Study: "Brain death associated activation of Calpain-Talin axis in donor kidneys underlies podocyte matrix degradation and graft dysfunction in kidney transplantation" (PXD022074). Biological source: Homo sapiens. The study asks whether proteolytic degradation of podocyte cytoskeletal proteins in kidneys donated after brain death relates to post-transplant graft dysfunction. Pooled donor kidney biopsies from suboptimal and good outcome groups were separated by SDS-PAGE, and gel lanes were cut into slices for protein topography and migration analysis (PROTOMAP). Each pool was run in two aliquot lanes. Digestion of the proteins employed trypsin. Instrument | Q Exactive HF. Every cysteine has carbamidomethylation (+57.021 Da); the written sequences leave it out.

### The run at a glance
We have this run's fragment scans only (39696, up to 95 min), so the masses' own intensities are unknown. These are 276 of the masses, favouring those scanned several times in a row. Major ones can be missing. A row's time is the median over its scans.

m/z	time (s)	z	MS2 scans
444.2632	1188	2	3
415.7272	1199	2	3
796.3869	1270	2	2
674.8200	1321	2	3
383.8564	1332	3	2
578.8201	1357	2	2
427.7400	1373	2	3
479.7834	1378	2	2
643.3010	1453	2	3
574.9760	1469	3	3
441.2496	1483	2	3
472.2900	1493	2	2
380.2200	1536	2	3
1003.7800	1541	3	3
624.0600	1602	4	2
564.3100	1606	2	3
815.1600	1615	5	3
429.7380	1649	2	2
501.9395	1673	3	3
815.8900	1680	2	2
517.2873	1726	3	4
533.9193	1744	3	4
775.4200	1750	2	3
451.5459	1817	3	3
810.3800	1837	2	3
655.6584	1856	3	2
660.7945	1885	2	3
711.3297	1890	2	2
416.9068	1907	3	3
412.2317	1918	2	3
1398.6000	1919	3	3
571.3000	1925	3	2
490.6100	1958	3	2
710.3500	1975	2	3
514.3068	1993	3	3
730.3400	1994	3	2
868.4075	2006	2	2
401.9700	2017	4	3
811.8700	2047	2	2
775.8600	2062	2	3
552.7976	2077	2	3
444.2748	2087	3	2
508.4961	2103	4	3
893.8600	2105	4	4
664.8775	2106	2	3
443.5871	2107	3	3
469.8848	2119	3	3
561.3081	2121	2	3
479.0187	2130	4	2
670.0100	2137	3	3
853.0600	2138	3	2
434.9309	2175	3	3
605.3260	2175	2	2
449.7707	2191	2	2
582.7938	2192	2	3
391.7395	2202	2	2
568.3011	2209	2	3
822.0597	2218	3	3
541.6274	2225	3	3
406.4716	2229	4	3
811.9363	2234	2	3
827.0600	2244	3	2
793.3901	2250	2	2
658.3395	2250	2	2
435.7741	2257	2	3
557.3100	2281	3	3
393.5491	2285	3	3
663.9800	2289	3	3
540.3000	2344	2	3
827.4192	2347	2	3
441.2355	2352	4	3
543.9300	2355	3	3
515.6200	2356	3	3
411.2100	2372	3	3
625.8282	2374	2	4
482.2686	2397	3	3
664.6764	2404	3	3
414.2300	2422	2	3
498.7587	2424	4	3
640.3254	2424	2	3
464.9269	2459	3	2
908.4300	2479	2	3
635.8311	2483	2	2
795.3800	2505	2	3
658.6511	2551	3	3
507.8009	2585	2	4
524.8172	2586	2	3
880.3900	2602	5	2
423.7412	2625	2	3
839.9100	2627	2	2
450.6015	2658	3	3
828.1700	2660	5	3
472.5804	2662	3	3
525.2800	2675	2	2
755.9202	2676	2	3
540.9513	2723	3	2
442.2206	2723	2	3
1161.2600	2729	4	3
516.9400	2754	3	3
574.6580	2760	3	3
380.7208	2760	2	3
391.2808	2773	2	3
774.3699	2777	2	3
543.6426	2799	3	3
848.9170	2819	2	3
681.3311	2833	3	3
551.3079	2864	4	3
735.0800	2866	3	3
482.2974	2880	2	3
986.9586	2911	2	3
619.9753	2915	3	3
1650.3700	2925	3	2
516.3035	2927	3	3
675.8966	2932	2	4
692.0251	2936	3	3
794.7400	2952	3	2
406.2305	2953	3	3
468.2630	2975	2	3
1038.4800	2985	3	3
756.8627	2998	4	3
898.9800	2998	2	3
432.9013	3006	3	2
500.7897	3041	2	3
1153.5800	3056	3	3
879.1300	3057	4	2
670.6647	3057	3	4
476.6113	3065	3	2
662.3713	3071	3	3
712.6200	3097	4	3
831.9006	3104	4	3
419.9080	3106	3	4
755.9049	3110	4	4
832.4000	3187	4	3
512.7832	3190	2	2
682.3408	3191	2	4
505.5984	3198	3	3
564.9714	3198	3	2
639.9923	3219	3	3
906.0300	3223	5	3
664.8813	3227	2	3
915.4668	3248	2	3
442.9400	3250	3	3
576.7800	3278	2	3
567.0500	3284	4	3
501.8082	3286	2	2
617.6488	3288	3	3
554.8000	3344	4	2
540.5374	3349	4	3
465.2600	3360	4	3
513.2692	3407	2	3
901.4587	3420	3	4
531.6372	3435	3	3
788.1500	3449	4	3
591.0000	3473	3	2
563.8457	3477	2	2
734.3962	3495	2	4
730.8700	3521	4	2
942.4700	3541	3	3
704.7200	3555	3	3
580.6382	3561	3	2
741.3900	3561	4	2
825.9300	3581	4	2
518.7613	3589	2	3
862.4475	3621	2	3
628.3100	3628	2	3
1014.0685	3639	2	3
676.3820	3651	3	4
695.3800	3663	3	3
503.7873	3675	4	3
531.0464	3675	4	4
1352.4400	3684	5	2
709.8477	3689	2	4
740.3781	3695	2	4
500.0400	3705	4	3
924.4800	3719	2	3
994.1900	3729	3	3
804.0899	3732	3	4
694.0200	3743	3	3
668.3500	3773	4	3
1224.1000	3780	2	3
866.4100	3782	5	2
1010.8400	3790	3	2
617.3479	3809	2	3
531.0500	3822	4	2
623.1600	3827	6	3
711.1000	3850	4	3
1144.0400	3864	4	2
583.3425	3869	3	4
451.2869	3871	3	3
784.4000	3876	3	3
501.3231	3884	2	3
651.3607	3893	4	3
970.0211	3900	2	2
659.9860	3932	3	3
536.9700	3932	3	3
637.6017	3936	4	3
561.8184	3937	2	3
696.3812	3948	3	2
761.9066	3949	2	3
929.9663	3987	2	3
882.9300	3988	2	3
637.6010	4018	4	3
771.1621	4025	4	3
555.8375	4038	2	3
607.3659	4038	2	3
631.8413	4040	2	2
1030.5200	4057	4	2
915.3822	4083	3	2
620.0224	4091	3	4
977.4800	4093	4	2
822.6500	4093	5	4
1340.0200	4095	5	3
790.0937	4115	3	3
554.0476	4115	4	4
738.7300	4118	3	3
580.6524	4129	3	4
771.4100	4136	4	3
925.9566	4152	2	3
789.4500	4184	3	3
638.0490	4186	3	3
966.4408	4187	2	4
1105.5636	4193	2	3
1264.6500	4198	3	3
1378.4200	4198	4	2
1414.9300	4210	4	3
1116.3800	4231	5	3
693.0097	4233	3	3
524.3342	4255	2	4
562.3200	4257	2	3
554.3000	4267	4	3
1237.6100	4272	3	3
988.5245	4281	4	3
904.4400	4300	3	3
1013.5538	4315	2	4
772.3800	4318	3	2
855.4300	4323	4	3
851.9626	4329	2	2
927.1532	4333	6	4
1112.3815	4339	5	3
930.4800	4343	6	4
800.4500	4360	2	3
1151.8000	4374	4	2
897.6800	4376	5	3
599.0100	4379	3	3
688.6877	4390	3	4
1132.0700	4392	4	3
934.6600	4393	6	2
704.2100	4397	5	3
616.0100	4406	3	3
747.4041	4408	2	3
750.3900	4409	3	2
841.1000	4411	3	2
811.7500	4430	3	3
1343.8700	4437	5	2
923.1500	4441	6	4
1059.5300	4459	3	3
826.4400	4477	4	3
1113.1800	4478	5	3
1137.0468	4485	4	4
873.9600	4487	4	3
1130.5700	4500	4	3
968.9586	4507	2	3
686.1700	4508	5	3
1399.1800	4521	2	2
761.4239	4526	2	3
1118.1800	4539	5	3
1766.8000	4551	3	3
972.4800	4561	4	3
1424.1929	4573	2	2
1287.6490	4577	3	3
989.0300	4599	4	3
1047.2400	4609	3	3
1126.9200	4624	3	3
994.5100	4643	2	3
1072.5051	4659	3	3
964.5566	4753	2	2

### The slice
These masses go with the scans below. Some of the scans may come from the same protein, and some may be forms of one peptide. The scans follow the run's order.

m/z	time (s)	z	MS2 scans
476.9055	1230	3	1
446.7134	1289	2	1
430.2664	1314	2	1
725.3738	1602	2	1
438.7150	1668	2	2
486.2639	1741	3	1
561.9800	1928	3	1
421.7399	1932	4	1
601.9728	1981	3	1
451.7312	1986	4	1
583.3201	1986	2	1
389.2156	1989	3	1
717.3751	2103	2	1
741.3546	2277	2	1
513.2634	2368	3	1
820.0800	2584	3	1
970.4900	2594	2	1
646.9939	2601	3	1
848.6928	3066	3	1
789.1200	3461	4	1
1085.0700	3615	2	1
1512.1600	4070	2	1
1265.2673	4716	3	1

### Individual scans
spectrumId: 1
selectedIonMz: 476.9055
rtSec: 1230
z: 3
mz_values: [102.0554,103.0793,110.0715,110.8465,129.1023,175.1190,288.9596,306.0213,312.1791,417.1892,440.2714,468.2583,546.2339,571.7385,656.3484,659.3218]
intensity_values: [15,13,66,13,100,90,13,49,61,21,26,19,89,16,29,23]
Assignments: 175.12 (y1), 312.18 (y2), 440.27 (y3), 656.35 (y5), 417.19 (b3), 546.23 (b4), 659.32 (b5), 102.06 (E immonium), 110.07 (H immonium)
Leading candidate: RMEELNSEKHR [firm, 99%]
Source protein: Glycogen debranching enzyme (AGL, P35573)

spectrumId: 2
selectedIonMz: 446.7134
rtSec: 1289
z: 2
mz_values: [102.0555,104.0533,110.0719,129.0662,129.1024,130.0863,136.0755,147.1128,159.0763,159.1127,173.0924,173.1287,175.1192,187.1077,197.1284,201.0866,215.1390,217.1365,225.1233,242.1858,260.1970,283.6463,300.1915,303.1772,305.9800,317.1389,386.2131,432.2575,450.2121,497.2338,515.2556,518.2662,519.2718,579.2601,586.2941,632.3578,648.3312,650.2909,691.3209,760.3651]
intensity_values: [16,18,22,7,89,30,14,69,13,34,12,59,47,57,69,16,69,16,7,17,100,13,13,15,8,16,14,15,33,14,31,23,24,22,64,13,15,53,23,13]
Assignments: 175.12 (y1), 303.18 (y2), 450.21 (y3), 579.26 (y4), 650.29 (y5), 386.21 (y3-64), 515.26 (y4-64), 586.29 (y5-64), 317.14 (y5-17^2+), 225.12 (b2-18), 102.06 (a1), 215.14 (a2), 104.05 (M immonium)
Leading candidate: ELAEM(+15.99)QR [firm, 99%]
Source protein: Cingulin-like protein 1 (CGNL1, Q0VF96)

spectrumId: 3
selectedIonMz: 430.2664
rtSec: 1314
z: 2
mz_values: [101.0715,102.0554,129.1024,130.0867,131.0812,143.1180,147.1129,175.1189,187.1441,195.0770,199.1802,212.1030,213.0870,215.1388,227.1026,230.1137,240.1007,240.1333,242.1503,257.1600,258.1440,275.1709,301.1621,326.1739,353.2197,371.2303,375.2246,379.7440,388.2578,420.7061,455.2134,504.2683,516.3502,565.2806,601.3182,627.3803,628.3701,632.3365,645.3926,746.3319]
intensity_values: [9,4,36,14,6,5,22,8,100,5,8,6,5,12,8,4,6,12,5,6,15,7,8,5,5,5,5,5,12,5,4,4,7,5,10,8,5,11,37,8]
Assignments: 147.11 (y1), 275.17 (y2), 388.26 (y3), 516.35 (y4), 645.39 (y5), 379.74 (y6^2+), 215.14 (b2), 129.10 (y1-18), 130.09 (y1-17), 257.16 (y2-18), 258.14 (y2-17), 371.23 (y3-17), 627.38 (y5-18), 628.37 (y5-17), 326.17 (b3-18), 187.14 (a2), 242.15 (int. LQ), 101.07 (Q immonium), 102.06 (E immonium)
Leading candidate: TIEKLQK [firm, 99%]
Source protein: Cingulin-like protein 1 (CGNL1, Q0VF96)

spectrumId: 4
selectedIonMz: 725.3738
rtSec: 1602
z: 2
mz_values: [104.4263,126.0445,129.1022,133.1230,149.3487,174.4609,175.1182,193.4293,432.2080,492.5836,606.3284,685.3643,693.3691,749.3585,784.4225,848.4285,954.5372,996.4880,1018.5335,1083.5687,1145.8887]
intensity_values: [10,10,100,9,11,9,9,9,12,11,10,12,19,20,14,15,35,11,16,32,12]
Assignments: 175.12 (y1), 749.36 (y6), 848.43 (y7), 1018.53 (y9), 432.21 (b4), 685.36 (y6-64), 954.54 (y9-64), 693.37 (precursor-64^2+)
Leading candidate: SSKEGLVVQM(+15.99)EAR [good, 90%]
Source protein: Cingulin-like protein 1 (CGNL1, Q0VF96)

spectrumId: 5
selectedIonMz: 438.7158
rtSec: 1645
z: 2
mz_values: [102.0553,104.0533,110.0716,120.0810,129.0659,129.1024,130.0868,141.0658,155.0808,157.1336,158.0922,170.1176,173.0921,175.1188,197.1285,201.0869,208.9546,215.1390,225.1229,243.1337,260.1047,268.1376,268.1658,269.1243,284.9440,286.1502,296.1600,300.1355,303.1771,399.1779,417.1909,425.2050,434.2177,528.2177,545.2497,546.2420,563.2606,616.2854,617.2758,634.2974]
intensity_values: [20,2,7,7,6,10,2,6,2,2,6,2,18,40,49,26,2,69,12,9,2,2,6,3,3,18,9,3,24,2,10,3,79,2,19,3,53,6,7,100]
Compared with scan 2, the neutral mass is about 16.00 Da lighter. The peaks in common include that scan's y1 and y2. Shifted by that mass: that scan's y3 to 434.22, y4 to 563.26, y5 to 634.30.
Assignments: 175.12 (y1), 303.18 (y2), 434.22 (y3), 563.26 (y4), 634.30 (y5), 243.13 (b2), 158.09 (y1-17), 286.15 (y2-17), 417.19 (y3-17), 545.25 (y4-18), 616.29 (y5-18), 617.28 (y5-17), 225.12 (b2-18), 296.16 (b3-18), 425.21 (b4-18), 102.06 (a1), 215.14 (a2), 173.09 (int. AE-28), 201.09 (int. AE), 260.10 (int. MQ), 104.05 (M immonium)
Leading candidate: ELAEMQR [firm, 99%]
Source protein: Cingulin-like protein 1 (CGNL1, Q0VF96)

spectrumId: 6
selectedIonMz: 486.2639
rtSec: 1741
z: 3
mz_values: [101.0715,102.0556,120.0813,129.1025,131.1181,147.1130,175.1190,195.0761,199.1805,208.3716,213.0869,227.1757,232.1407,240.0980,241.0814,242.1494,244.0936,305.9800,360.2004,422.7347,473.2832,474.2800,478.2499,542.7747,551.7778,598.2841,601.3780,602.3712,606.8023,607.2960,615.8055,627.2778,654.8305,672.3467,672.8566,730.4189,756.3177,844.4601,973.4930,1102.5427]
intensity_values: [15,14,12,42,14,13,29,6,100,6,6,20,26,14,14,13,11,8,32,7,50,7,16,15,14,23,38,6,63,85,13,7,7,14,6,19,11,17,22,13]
Assignments: 175.12 (y1), 232.14 (y2), 360.20 (y3), 473.28 (y4), 601.38 (y5), 730.42 (y6), 844.46 (y7), 422.73 (y7^2+), 973.49 (y8), 1102.54 (y9), 551.78 (y9^2+), 615.81 (y10^2+), 672.35 (y11^2+), 227.18 (b2), 478.25 (y8-18^2+), 542.77 (y9-18^2+), 606.80 (y10-18^2+), 607.30 (y10-17^2+), 199.18 (a2), 242.15 (int. LQ), 244.09 (int. EN), 101.07 (Q immonium), 102.06 (E immonium)
Leading candidate: LLQEENEKLQGR [firm, 99%]
Source protein: Cingulin-like protein 1 (CGNL1, Q0VF96)

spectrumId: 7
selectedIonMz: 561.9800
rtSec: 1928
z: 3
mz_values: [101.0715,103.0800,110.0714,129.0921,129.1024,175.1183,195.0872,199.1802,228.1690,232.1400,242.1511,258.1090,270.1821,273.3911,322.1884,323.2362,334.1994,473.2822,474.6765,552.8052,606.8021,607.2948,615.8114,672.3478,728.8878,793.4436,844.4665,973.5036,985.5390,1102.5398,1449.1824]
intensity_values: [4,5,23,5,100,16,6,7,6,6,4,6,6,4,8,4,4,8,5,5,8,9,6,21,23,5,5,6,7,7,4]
Relative to scan 6, this peptide measures about 227.15 Da heavier. The peaks in common include scan 6's y1, y2, y4, y7, y8, y9, y10^2+ and y11^2+.
Assignments: 175.12 (y1), 232.14 (y2), 473.28 (y4), 844.47 (y7), 973.50 (y8), 1102.54 (y9), 615.81 (y10^2+), 672.35 (y11^2+), 728.89 (y12^2+), 228.17 (b2), 606.80 (y10-18^2+), 607.29 (y10-17^2+), 101.07 (Q immonium)
Leading candidate: VKLLQEENEKLQGR [good, 90%]
Source protein: Cingulin-like protein 1 (CGNL1, Q0VF96)

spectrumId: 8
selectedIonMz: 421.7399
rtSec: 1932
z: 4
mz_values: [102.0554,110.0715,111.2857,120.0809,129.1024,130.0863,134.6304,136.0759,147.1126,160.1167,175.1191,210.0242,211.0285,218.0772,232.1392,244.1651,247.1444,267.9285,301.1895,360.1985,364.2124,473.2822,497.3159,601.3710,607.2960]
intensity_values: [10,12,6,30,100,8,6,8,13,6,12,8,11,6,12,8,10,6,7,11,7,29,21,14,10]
The same neutral mass as scan 7, at another charge and at about the same time. Shared peaks include that scan's y1, y2 and y4.
Assignments: 175.12 (y1), 232.14 (y2), 360.20 (y3), 473.28 (y4), 601.37 (y5), 301.19 (y5^2+), 607.30 (y10-17^2+), 102.06 (E immonium)
Leading candidate: VKLLQEENEKLQGR [good, 90%]
Source protein: Cingulin-like protein 1 (CGNL1, Q0VF96)

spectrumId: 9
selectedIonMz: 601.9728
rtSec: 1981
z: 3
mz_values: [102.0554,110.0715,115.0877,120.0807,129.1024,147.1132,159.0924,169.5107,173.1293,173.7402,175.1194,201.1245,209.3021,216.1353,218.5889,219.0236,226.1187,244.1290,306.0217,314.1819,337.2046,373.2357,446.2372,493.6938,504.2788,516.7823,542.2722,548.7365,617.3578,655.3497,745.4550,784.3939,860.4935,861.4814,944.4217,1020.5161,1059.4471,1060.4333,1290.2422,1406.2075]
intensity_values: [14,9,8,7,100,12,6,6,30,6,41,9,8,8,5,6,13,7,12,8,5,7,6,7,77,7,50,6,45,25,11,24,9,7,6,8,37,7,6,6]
Assignments: 175.12 (y1), 504.28 (y4), 617.36 (y5), 745.46 (y6), 373.24 (y6^2+), 860.49 (y7), 1020.52 (y8), 542.27 (b5), 655.35 (b6), 784.39 (b7), 944.42 (b8), 1059.45 (b9), 244.13 (y4-17^2+), 115.09 (a2), 173.13 (int. IS-28), 201.12 (int. IS), 102.06 (E immonium)
Leading candidate: AARQDLECDKISLER [firm, 99%]
Source protein: Cingulin-like protein 1 (CGNL1, Q0VF96)

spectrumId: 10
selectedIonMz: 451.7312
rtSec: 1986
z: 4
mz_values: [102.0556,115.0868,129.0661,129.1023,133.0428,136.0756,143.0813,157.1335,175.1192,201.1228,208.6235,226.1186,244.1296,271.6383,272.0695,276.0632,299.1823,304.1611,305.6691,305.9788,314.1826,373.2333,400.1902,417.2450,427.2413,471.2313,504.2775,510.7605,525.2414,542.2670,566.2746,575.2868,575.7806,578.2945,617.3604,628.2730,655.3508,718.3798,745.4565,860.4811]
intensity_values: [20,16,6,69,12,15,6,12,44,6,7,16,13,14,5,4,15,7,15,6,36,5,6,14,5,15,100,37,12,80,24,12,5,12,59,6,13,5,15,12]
Same neutral mass as scan 9, in a different charge state and at about the same time. Recurring here: scan 9's b5, b6, y1, y4, y5, y6, y6^2+ and y7.
Assignments: 175.12 (y1), 304.16 (y2), 417.25 (y3), 504.28 (y4), 617.36 (y5), 745.46 (y6), 373.23 (y6^2+), 860.48 (y7), 510.76 (y8^2+), 575.29 (y9^2+), 578.29 (y14^3+), 143.08 (b2), 299.18 (b3), 427.24 (b4), 542.27 (b5), 271.64 (b5^2+), 655.35 (b6), 244.13 (y4-17^2+), 566.27 (y9-18^2+), 525.24 (b5-17), 115.09 (a2), 201.12 (int. IS), 276.06 (int. CD), 471.23 (int. ARQD), 102.06 (E immonium), 133.04 (C(cam) immonium)
Leading candidate: AARQDLECDKISLER [firm, 99%]
Source protein: Cingulin-like protein 1 (CGNL1, Q0VF96)

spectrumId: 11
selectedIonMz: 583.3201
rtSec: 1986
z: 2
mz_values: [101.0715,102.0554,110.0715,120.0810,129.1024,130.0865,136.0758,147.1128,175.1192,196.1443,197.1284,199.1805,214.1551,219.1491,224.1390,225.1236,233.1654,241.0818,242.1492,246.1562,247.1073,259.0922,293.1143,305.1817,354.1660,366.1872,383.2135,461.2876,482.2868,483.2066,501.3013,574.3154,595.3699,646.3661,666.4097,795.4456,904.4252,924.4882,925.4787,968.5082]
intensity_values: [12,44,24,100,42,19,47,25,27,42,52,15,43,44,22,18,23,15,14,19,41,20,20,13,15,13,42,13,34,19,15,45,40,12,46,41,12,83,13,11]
Assignments: 175.12 (y1), 246.16 (y2), 383.21 (y3), 482.29 (y4), 595.37 (y5), 666.41 (y6), 795.45 (y7), 924.49 (y8), 242.15 (b2), 366.19 (y3-17), 224.14 (b2-18), 225.12 (b2-17), 354.17 (b3-17), 483.21 (b4-17), 101.07 (a1), 214.16 (a2), 574.32 (precursor-18^2+), 241.08 (int. EE-18), 259.09 (int. EE), 102.06 (E immonium), 110.07 (H immonium)
Leading candidate: QLEEALVHAR [firm, 99%]
Source protein: Cingulin-like protein 1 (CGNL1, Q0VF96)

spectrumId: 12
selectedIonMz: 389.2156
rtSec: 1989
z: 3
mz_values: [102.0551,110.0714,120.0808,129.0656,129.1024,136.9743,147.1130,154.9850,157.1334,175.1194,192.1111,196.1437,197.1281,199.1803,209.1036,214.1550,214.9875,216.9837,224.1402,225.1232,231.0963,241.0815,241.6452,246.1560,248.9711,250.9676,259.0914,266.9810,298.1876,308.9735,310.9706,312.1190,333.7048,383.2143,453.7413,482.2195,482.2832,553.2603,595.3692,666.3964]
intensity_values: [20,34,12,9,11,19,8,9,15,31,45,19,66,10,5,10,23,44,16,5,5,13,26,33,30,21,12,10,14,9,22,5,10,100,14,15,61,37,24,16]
Same neutral mass as scan 11, in a different charge state and at about the same time. Shared peaks include that scan's y1, y2, y3, y4 and y5.
Assignments: 175.12 (y1), 246.16 (y2), 383.21 (y3), 192.11 (y3^2+), 482.28 (y4), 241.65 (y4^2+), 595.37 (y5), 298.19 (y5^2+), 333.70 (y6^2+), 453.74 (y8-18^2+), 224.14 (b2-18), 225.12 (b2-17), 482.22 (b4-18), 553.26 (b5-18), 214.16 (a2), 209.10 (int. HA), 231.10 (int. EE-28), 241.08 (int. EE-18), 259.09 (int. EE), 102.06 (E immonium), 110.07 (H immonium)
Leading candidate: QLEEALVHAR [firm, 99%]
Source protein: Cingulin-like protein 1 (CGNL1, Q0VF96)

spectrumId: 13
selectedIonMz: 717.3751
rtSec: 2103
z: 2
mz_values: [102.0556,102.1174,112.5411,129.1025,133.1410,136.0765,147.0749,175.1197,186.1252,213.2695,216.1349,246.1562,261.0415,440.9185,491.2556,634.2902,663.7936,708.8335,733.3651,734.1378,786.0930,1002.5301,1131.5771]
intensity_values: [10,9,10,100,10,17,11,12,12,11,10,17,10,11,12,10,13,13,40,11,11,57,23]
Compared with scan 4, the neutral mass is about 16.00 Da lighter. Shared peaks include that scan's y1. Moved by the same mass: that scan's y6 to 733.37, y9 to 1002.53.
Assignments: 175.12 (y1), 246.16 (y2), 634.29 (y5), 733.37 (y6), 1002.53 (y9), 1131.58 (y10), 147.07 (a2), 102.06 (E immonium)
Leading candidate: SSKEGLVVQMEAR [firm, 99%]
Source protein: Cingulin-like protein 1 (CGNL1, Q0VF96)

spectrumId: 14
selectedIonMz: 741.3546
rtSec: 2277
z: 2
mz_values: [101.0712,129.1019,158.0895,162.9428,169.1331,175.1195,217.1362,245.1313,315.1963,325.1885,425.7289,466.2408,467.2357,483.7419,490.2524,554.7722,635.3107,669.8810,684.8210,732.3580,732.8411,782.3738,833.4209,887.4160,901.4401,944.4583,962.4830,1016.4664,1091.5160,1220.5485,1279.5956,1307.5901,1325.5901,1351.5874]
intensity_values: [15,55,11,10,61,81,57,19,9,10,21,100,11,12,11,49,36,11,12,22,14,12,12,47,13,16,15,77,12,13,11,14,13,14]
Assignments: 175.12 (y1), 466.24 (y3), 425.73 (y6^2+), 490.25 (y7^2+), 554.77 (y8^2+), 684.82 (y10^2+), 245.13 (b2), 901.44 (b7), 1016.47 (b8), 1307.59 (b10), 158.09 (y1-17), 833.42 (y6-17), 962.48 (y7-17), 1091.52 (y8-17), 1220.55 (y9-17), 1351.59 (y10-17), 217.14 (a2), 1279.60 (a10), 732.36 (precursor-18^2+), 732.84 (precursor-17^2+), 101.07 (Q immonium)
Leading candidate: LMEEELRDYQR [firm, 99%]
Source protein: Cingulin-like protein 1 (CGNL1, Q0VF96)

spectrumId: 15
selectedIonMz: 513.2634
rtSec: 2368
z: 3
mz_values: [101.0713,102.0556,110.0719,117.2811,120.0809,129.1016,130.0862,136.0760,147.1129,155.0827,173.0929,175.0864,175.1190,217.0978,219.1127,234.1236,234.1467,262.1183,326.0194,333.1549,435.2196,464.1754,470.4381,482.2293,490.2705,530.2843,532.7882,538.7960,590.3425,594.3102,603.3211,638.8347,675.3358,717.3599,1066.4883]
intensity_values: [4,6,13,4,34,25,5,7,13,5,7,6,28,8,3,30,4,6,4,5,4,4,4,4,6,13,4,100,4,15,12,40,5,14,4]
Assignments: 175.12 (y1), 490.27 (y8^2+), 538.80 (y9^2+), 603.32 (y10^2+), 638.83 (y11^2+), 262.12 (b2), 333.15 (b3), 590.34 (y4-17), 530.28 (y9-17^2+), 594.31 (y10-18^2+), 234.12 (a2), 155.08 (int. PG), 219.11 (int. FA), 102.06 (E immonium), 120.08 (F immonium), 136.08 (Y immonium)
Leading candidate: NFAEPGSEVYLRR [good, 90%]
Source protein: Glycogen debranching enzyme (AGL, P35573)

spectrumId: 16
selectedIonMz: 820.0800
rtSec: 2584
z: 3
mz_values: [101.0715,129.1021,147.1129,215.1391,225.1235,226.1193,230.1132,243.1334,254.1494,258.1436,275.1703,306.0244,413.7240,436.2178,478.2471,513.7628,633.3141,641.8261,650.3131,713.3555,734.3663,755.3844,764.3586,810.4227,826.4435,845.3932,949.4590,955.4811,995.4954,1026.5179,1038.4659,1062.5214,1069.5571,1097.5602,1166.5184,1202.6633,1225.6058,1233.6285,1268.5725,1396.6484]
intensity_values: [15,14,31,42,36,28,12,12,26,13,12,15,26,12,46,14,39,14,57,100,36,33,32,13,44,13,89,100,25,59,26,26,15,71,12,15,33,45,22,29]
Assignments: 147.11 (y1), 275.17 (y2), 633.31 (y5), 734.37 (y6), 949.46 (y8), 1062.52 (y9), 713.36 (b6), 826.44 (b7), 413.72 (b7^2+), 955.48 (b8), 478.25 (b8^2+), 1026.52 (b9), 513.76 (b9^2+), 1097.56 (b10), 1225.61 (b11), 641.83 (b12^2+), 755.38 (b14^2+), 129.10 (y1-18), 258.14 (y2-17), 845.39 (y7-17), 1069.56 (a10), 215.14 (int. LE-28), 225.12 (int. LE-18), 230.11 (int. QT), 243.13 (int. LE), 101.07 (Q immonium)
Leading candidate: RALENELEAAQGNLSQTTQEQK [firm, 99%]
Source protein: Cingulin-like protein 1 (CGNL1, Q0VF96)

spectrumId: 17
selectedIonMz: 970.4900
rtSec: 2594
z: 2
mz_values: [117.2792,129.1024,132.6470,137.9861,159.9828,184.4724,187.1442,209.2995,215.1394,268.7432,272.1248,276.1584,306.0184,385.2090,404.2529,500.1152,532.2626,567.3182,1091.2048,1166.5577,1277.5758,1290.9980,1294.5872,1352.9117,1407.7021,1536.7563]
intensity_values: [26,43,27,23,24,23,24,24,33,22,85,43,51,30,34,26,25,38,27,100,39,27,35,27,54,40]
Assignments: 276.16 (y2), 404.25 (y3), 567.32 (y4), 1166.56 (y9), 1407.70 (y11), 1536.76 (y12), 532.26 (b5), 129.10 (y1-18), 1277.58 (y10-17), 272.12 (b3-18), 385.21 (b4-18), 187.14 (int. TL-28), 215.14 (int. TL)
Leading candidate: TSTLELQNQLDEYKEK selected as M+1 [good, 90%]
Source protein: Cingulin-like protein 1 (CGNL1, Q0VF96)

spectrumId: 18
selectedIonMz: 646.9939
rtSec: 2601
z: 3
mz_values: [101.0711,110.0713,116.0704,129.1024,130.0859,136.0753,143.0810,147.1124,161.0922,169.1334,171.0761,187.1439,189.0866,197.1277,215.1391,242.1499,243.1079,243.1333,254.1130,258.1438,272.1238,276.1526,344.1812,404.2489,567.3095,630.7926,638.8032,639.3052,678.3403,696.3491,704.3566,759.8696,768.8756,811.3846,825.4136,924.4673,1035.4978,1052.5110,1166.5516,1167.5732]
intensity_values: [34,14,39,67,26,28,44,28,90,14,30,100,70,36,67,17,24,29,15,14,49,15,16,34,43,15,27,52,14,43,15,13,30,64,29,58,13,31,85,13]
Assignments: 147.11 (y1), 276.15 (y2), 404.25 (y3), 567.31 (y4), 696.35 (y5), 811.38 (y6), 924.47 (y7), 1052.51 (y8), 1166.55 (y9), 704.36 (y11^2+), 768.88 (y12^2+), 825.41 (y13^2+), 189.09 (b2), 129.10 (y1-18), 130.09 (y1-17), 258.14 (y2-18), 678.34 (y5-18), 1035.50 (y8-17), 638.80 (y10-18^2+), 639.31 (y10-17^2+), 759.87 (y12-18^2+), 171.08 (b2-18), 272.12 (b3-18), 161.09 (a2), 187.14 (int. TL-28), 197.13 (int. TL-18), 215.14 (int. TL), 242.15 (int. LQ), 243.11 (int. QN), 243.13 (int. LE), 344.18 (int. TLE), 101.07 (Q immonium), 136.08 (Y immonium)
Leading candidate: TSTLELQNQLDEYKEK [firm, 99%]
Source protein: Cingulin-like protein 1 (CGNL1, Q0VF96)

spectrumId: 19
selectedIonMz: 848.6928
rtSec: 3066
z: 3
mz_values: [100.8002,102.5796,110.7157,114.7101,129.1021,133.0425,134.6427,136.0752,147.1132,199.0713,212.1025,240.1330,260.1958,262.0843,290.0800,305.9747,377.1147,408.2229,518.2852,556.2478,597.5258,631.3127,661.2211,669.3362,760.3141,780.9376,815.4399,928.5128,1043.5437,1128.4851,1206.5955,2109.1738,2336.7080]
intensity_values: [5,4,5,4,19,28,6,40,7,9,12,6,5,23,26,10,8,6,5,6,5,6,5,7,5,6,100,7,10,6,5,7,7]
Assignments: 147.11 (y1), 260.20 (y2), 815.44 (y7), 408.22 (y7^2+), 928.51 (y8), 1043.54 (y9), 1206.60 (y10), 290.08 (b2), 377.11 (b3), 129.10 (y1-18), 661.22 (b12-17^2+), 133.04 (a1), 262.08 (a2), 212.10 (int. PN), 556.25 (int. PNWSA), 669.34 (int. PNWSAL), 136.08 (Y immonium)
Leading candidate: CESEEKEDGGGCYDIPNWSALK [good, 90%]
Source protein: Glycogen debranching enzyme (AGL, P35573)

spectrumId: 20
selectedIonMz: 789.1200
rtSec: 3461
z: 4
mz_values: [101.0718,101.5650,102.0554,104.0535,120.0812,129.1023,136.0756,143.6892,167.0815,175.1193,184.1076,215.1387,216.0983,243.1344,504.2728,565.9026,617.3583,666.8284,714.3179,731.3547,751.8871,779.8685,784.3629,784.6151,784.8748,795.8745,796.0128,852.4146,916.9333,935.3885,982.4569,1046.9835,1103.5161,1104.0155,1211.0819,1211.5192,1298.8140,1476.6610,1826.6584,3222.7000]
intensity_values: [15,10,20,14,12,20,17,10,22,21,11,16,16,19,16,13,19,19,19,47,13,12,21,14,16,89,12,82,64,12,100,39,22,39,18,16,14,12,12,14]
Assignments: 175.12 (y1), 504.27 (y4), 617.36 (y5), 666.83 (y11^2+), 731.35 (y12^2+), 795.87 (y13^2+), 852.41 (y14^2+), 916.93 (y15^2+), 982.46 (y16^2+), 1046.98 (y17^2+), 1103.52 (y18^2+), 1211.08 (y20^2+), 714.32 (b6-17), 101.07 (a1), 784.36 (precursor-17^4+), 215.14 (int. LE-28), 216.10 (int. SQ), 243.13 (int. LE), 102.06 (E immonium), 104.05 (M immonium), 784.62 (precursor-17^4+ 13C), 1104.02 (y18^2+ 13C)
Leading candidate: QMEDKVSQLEMELEEERNNSDLLSER selected as M+2 [good, 85%]; else Q(+0.98)MEDKVSQLEMELEEERNNSDLLSER selected as M+1 [speculative, 5%]
A deamidated peptide is hard to tell from a heavier isotope of the unmodified one.
Source protein: Cingulin-like protein 1 (CGNL1, Q0VF96)

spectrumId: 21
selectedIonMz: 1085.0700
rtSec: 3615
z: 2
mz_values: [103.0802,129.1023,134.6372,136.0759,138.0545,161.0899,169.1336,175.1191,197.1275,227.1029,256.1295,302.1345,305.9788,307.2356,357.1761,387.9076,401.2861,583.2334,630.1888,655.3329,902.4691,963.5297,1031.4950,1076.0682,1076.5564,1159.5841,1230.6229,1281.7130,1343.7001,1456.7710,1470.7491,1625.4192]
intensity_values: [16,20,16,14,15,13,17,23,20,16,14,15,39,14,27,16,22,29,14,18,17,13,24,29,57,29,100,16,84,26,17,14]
Assignments: 175.12 (y1), 401.29 (y3), 902.47 (y7), 1031.50 (y8), 1159.58 (y9), 1230.62 (y10), 1343.70 (y11), 963.53 (y16^2+), 357.18 (b3), 583.23 (b5-17), 1076.07 (precursor-18^2+), 1076.56 (precursor-17^2+)
Leading candidate: QDLQDLLIAKEEQEDLLR [firm, 99%]
Source protein: Cingulin-like protein 1 (CGNL1, Q0VF96)

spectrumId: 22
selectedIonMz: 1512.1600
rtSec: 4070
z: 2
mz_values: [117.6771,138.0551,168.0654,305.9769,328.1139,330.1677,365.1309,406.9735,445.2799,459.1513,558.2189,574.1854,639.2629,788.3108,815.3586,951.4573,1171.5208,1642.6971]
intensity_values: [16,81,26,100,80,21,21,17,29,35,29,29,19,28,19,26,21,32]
Assignments: 445.28 (y4), 951.46 (y8), 330.17 (b3), 788.31 (b7), 639.26 (b6-18)
Leading candidate: TLDPDDMVYCGIYDNALDNDNYNLAK selected as M+1 [tentative, 50%]; else TLDPDDMVYCGIYDN(+0.98)ALDNDNYNLAK [speculative, 5%]
A deamidated peptide is hard to tell from a heavier isotope of the unmodified one.
Source protein: Glycogen debranching enzyme (AGL, P35573), if the peptide is right

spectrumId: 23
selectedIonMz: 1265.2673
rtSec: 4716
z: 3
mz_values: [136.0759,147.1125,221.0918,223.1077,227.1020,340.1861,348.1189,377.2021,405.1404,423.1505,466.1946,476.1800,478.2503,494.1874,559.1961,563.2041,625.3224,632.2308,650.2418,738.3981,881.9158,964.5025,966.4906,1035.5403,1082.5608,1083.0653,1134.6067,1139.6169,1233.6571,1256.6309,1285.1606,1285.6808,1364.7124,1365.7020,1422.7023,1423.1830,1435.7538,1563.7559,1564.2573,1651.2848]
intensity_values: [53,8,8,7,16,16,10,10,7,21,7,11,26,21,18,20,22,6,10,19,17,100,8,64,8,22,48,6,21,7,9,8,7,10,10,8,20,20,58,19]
Assignments: 147.11 (y1), 377.20 (y3), 478.25 (y4), 625.32 (y5), 738.40 (y6), 964.50 (y8), 1035.54 (y9), 1134.61 (y10), 1233.66 (y11), 1364.71 (y12), 1435.75 (y13), 1082.56 (y19^2+), 1563.76 (y26^2+), 423.15 (b4), 494.19 (b5), 348.12 (b3-18), 405.14 (b4-18), 476.18 (b5-18), 563.20 (b6-18), 650.24 (b7-18), 466.19 (a5), 221.09 (int. YG), 227.10 (int. PE), 340.19 (int. PEL), 559.20 (int. PWCD), 136.08 (Y immonium), 1564.26 (y26^2+ 13C)
Leading candidate: DSYGASSPWCDYQLRPNFTIAMVVAPELFTTEK [good, 90%]
Source protein: Glycogen debranching enzyme (AGL, P35573)

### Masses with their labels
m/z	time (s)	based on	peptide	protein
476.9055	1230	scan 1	RMEELNSEKHR	AGL
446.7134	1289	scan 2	ELAEM(+15.99)QR	CGNL1
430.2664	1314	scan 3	TIEKLQK	CGNL1
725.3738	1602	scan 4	SSKEGLVVQM(+15.99)EAR	CGNL1
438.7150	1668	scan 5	ELAEMQR	CGNL1
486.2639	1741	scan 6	LLQEENEKLQGR	CGNL1
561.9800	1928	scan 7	VKLLQEENEKLQGR	CGNL1
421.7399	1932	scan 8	VKLLQEENEKLQGR	CGNL1
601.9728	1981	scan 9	AARQDLECDKISLER	CGNL1
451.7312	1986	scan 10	AARQDLECDKISLER	CGNL1
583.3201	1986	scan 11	QLEEALVHAR	CGNL1
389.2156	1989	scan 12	QLEEALVHAR	CGNL1
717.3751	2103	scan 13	SSKEGLVVQMEAR	CGNL1
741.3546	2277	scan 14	LMEEELRDYQR	CGNL1
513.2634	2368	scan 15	NFAEPGSEVYLRR	AGL
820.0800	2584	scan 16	RALENELEAAQGNLSQTTQEQK	CGNL1
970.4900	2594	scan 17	TSTLELQNQLDEYKEK selected as M+1	CGNL1
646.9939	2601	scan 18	TSTLELQNQLDEYKEK	CGNL1
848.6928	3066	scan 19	CESEEKEDGGGCYDIPNWSALK	AGL
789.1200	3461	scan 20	QMEDKVSQLEMELEEERNNSDLLSER selected as M+2	CGNL1
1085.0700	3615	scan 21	QDLQDLLIAKEEQEDLLR	CGNL1
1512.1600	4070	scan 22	TLDPDDMVYCGIYDNALDNDNYNLAK selected as M+1 (uncertain)	AGL, if the peptide is right
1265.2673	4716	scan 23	DSYGASSPWCDYQLRPNFTIAMVVAPELFTTEK	AGL

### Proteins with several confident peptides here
- Scans 1, 15, 19 and 23: 4 peptides of Glycogen debranching enzyme (AGL, P35573). These scans cover residues 377-387, 470-482, 911-932 and 1364-1396 of its 1532 residues. Scan 22 may belong here too.
- Scans 2, 3, 4, 5, 6, 7, 8, 9, 10, 11, 12, 13, 14, 16, 17, 18, 20 and 21: 12 peptides of Cingulin-like protein 1 (CGNL1, Q0VF96). These scans cover residues 737-754, 824-837, 875-884, 895-916, 949-955, 966-981, 985-991, 1016-1026, 1065-1090, 1110-1124 and 1142-1154 of its 1302 residues.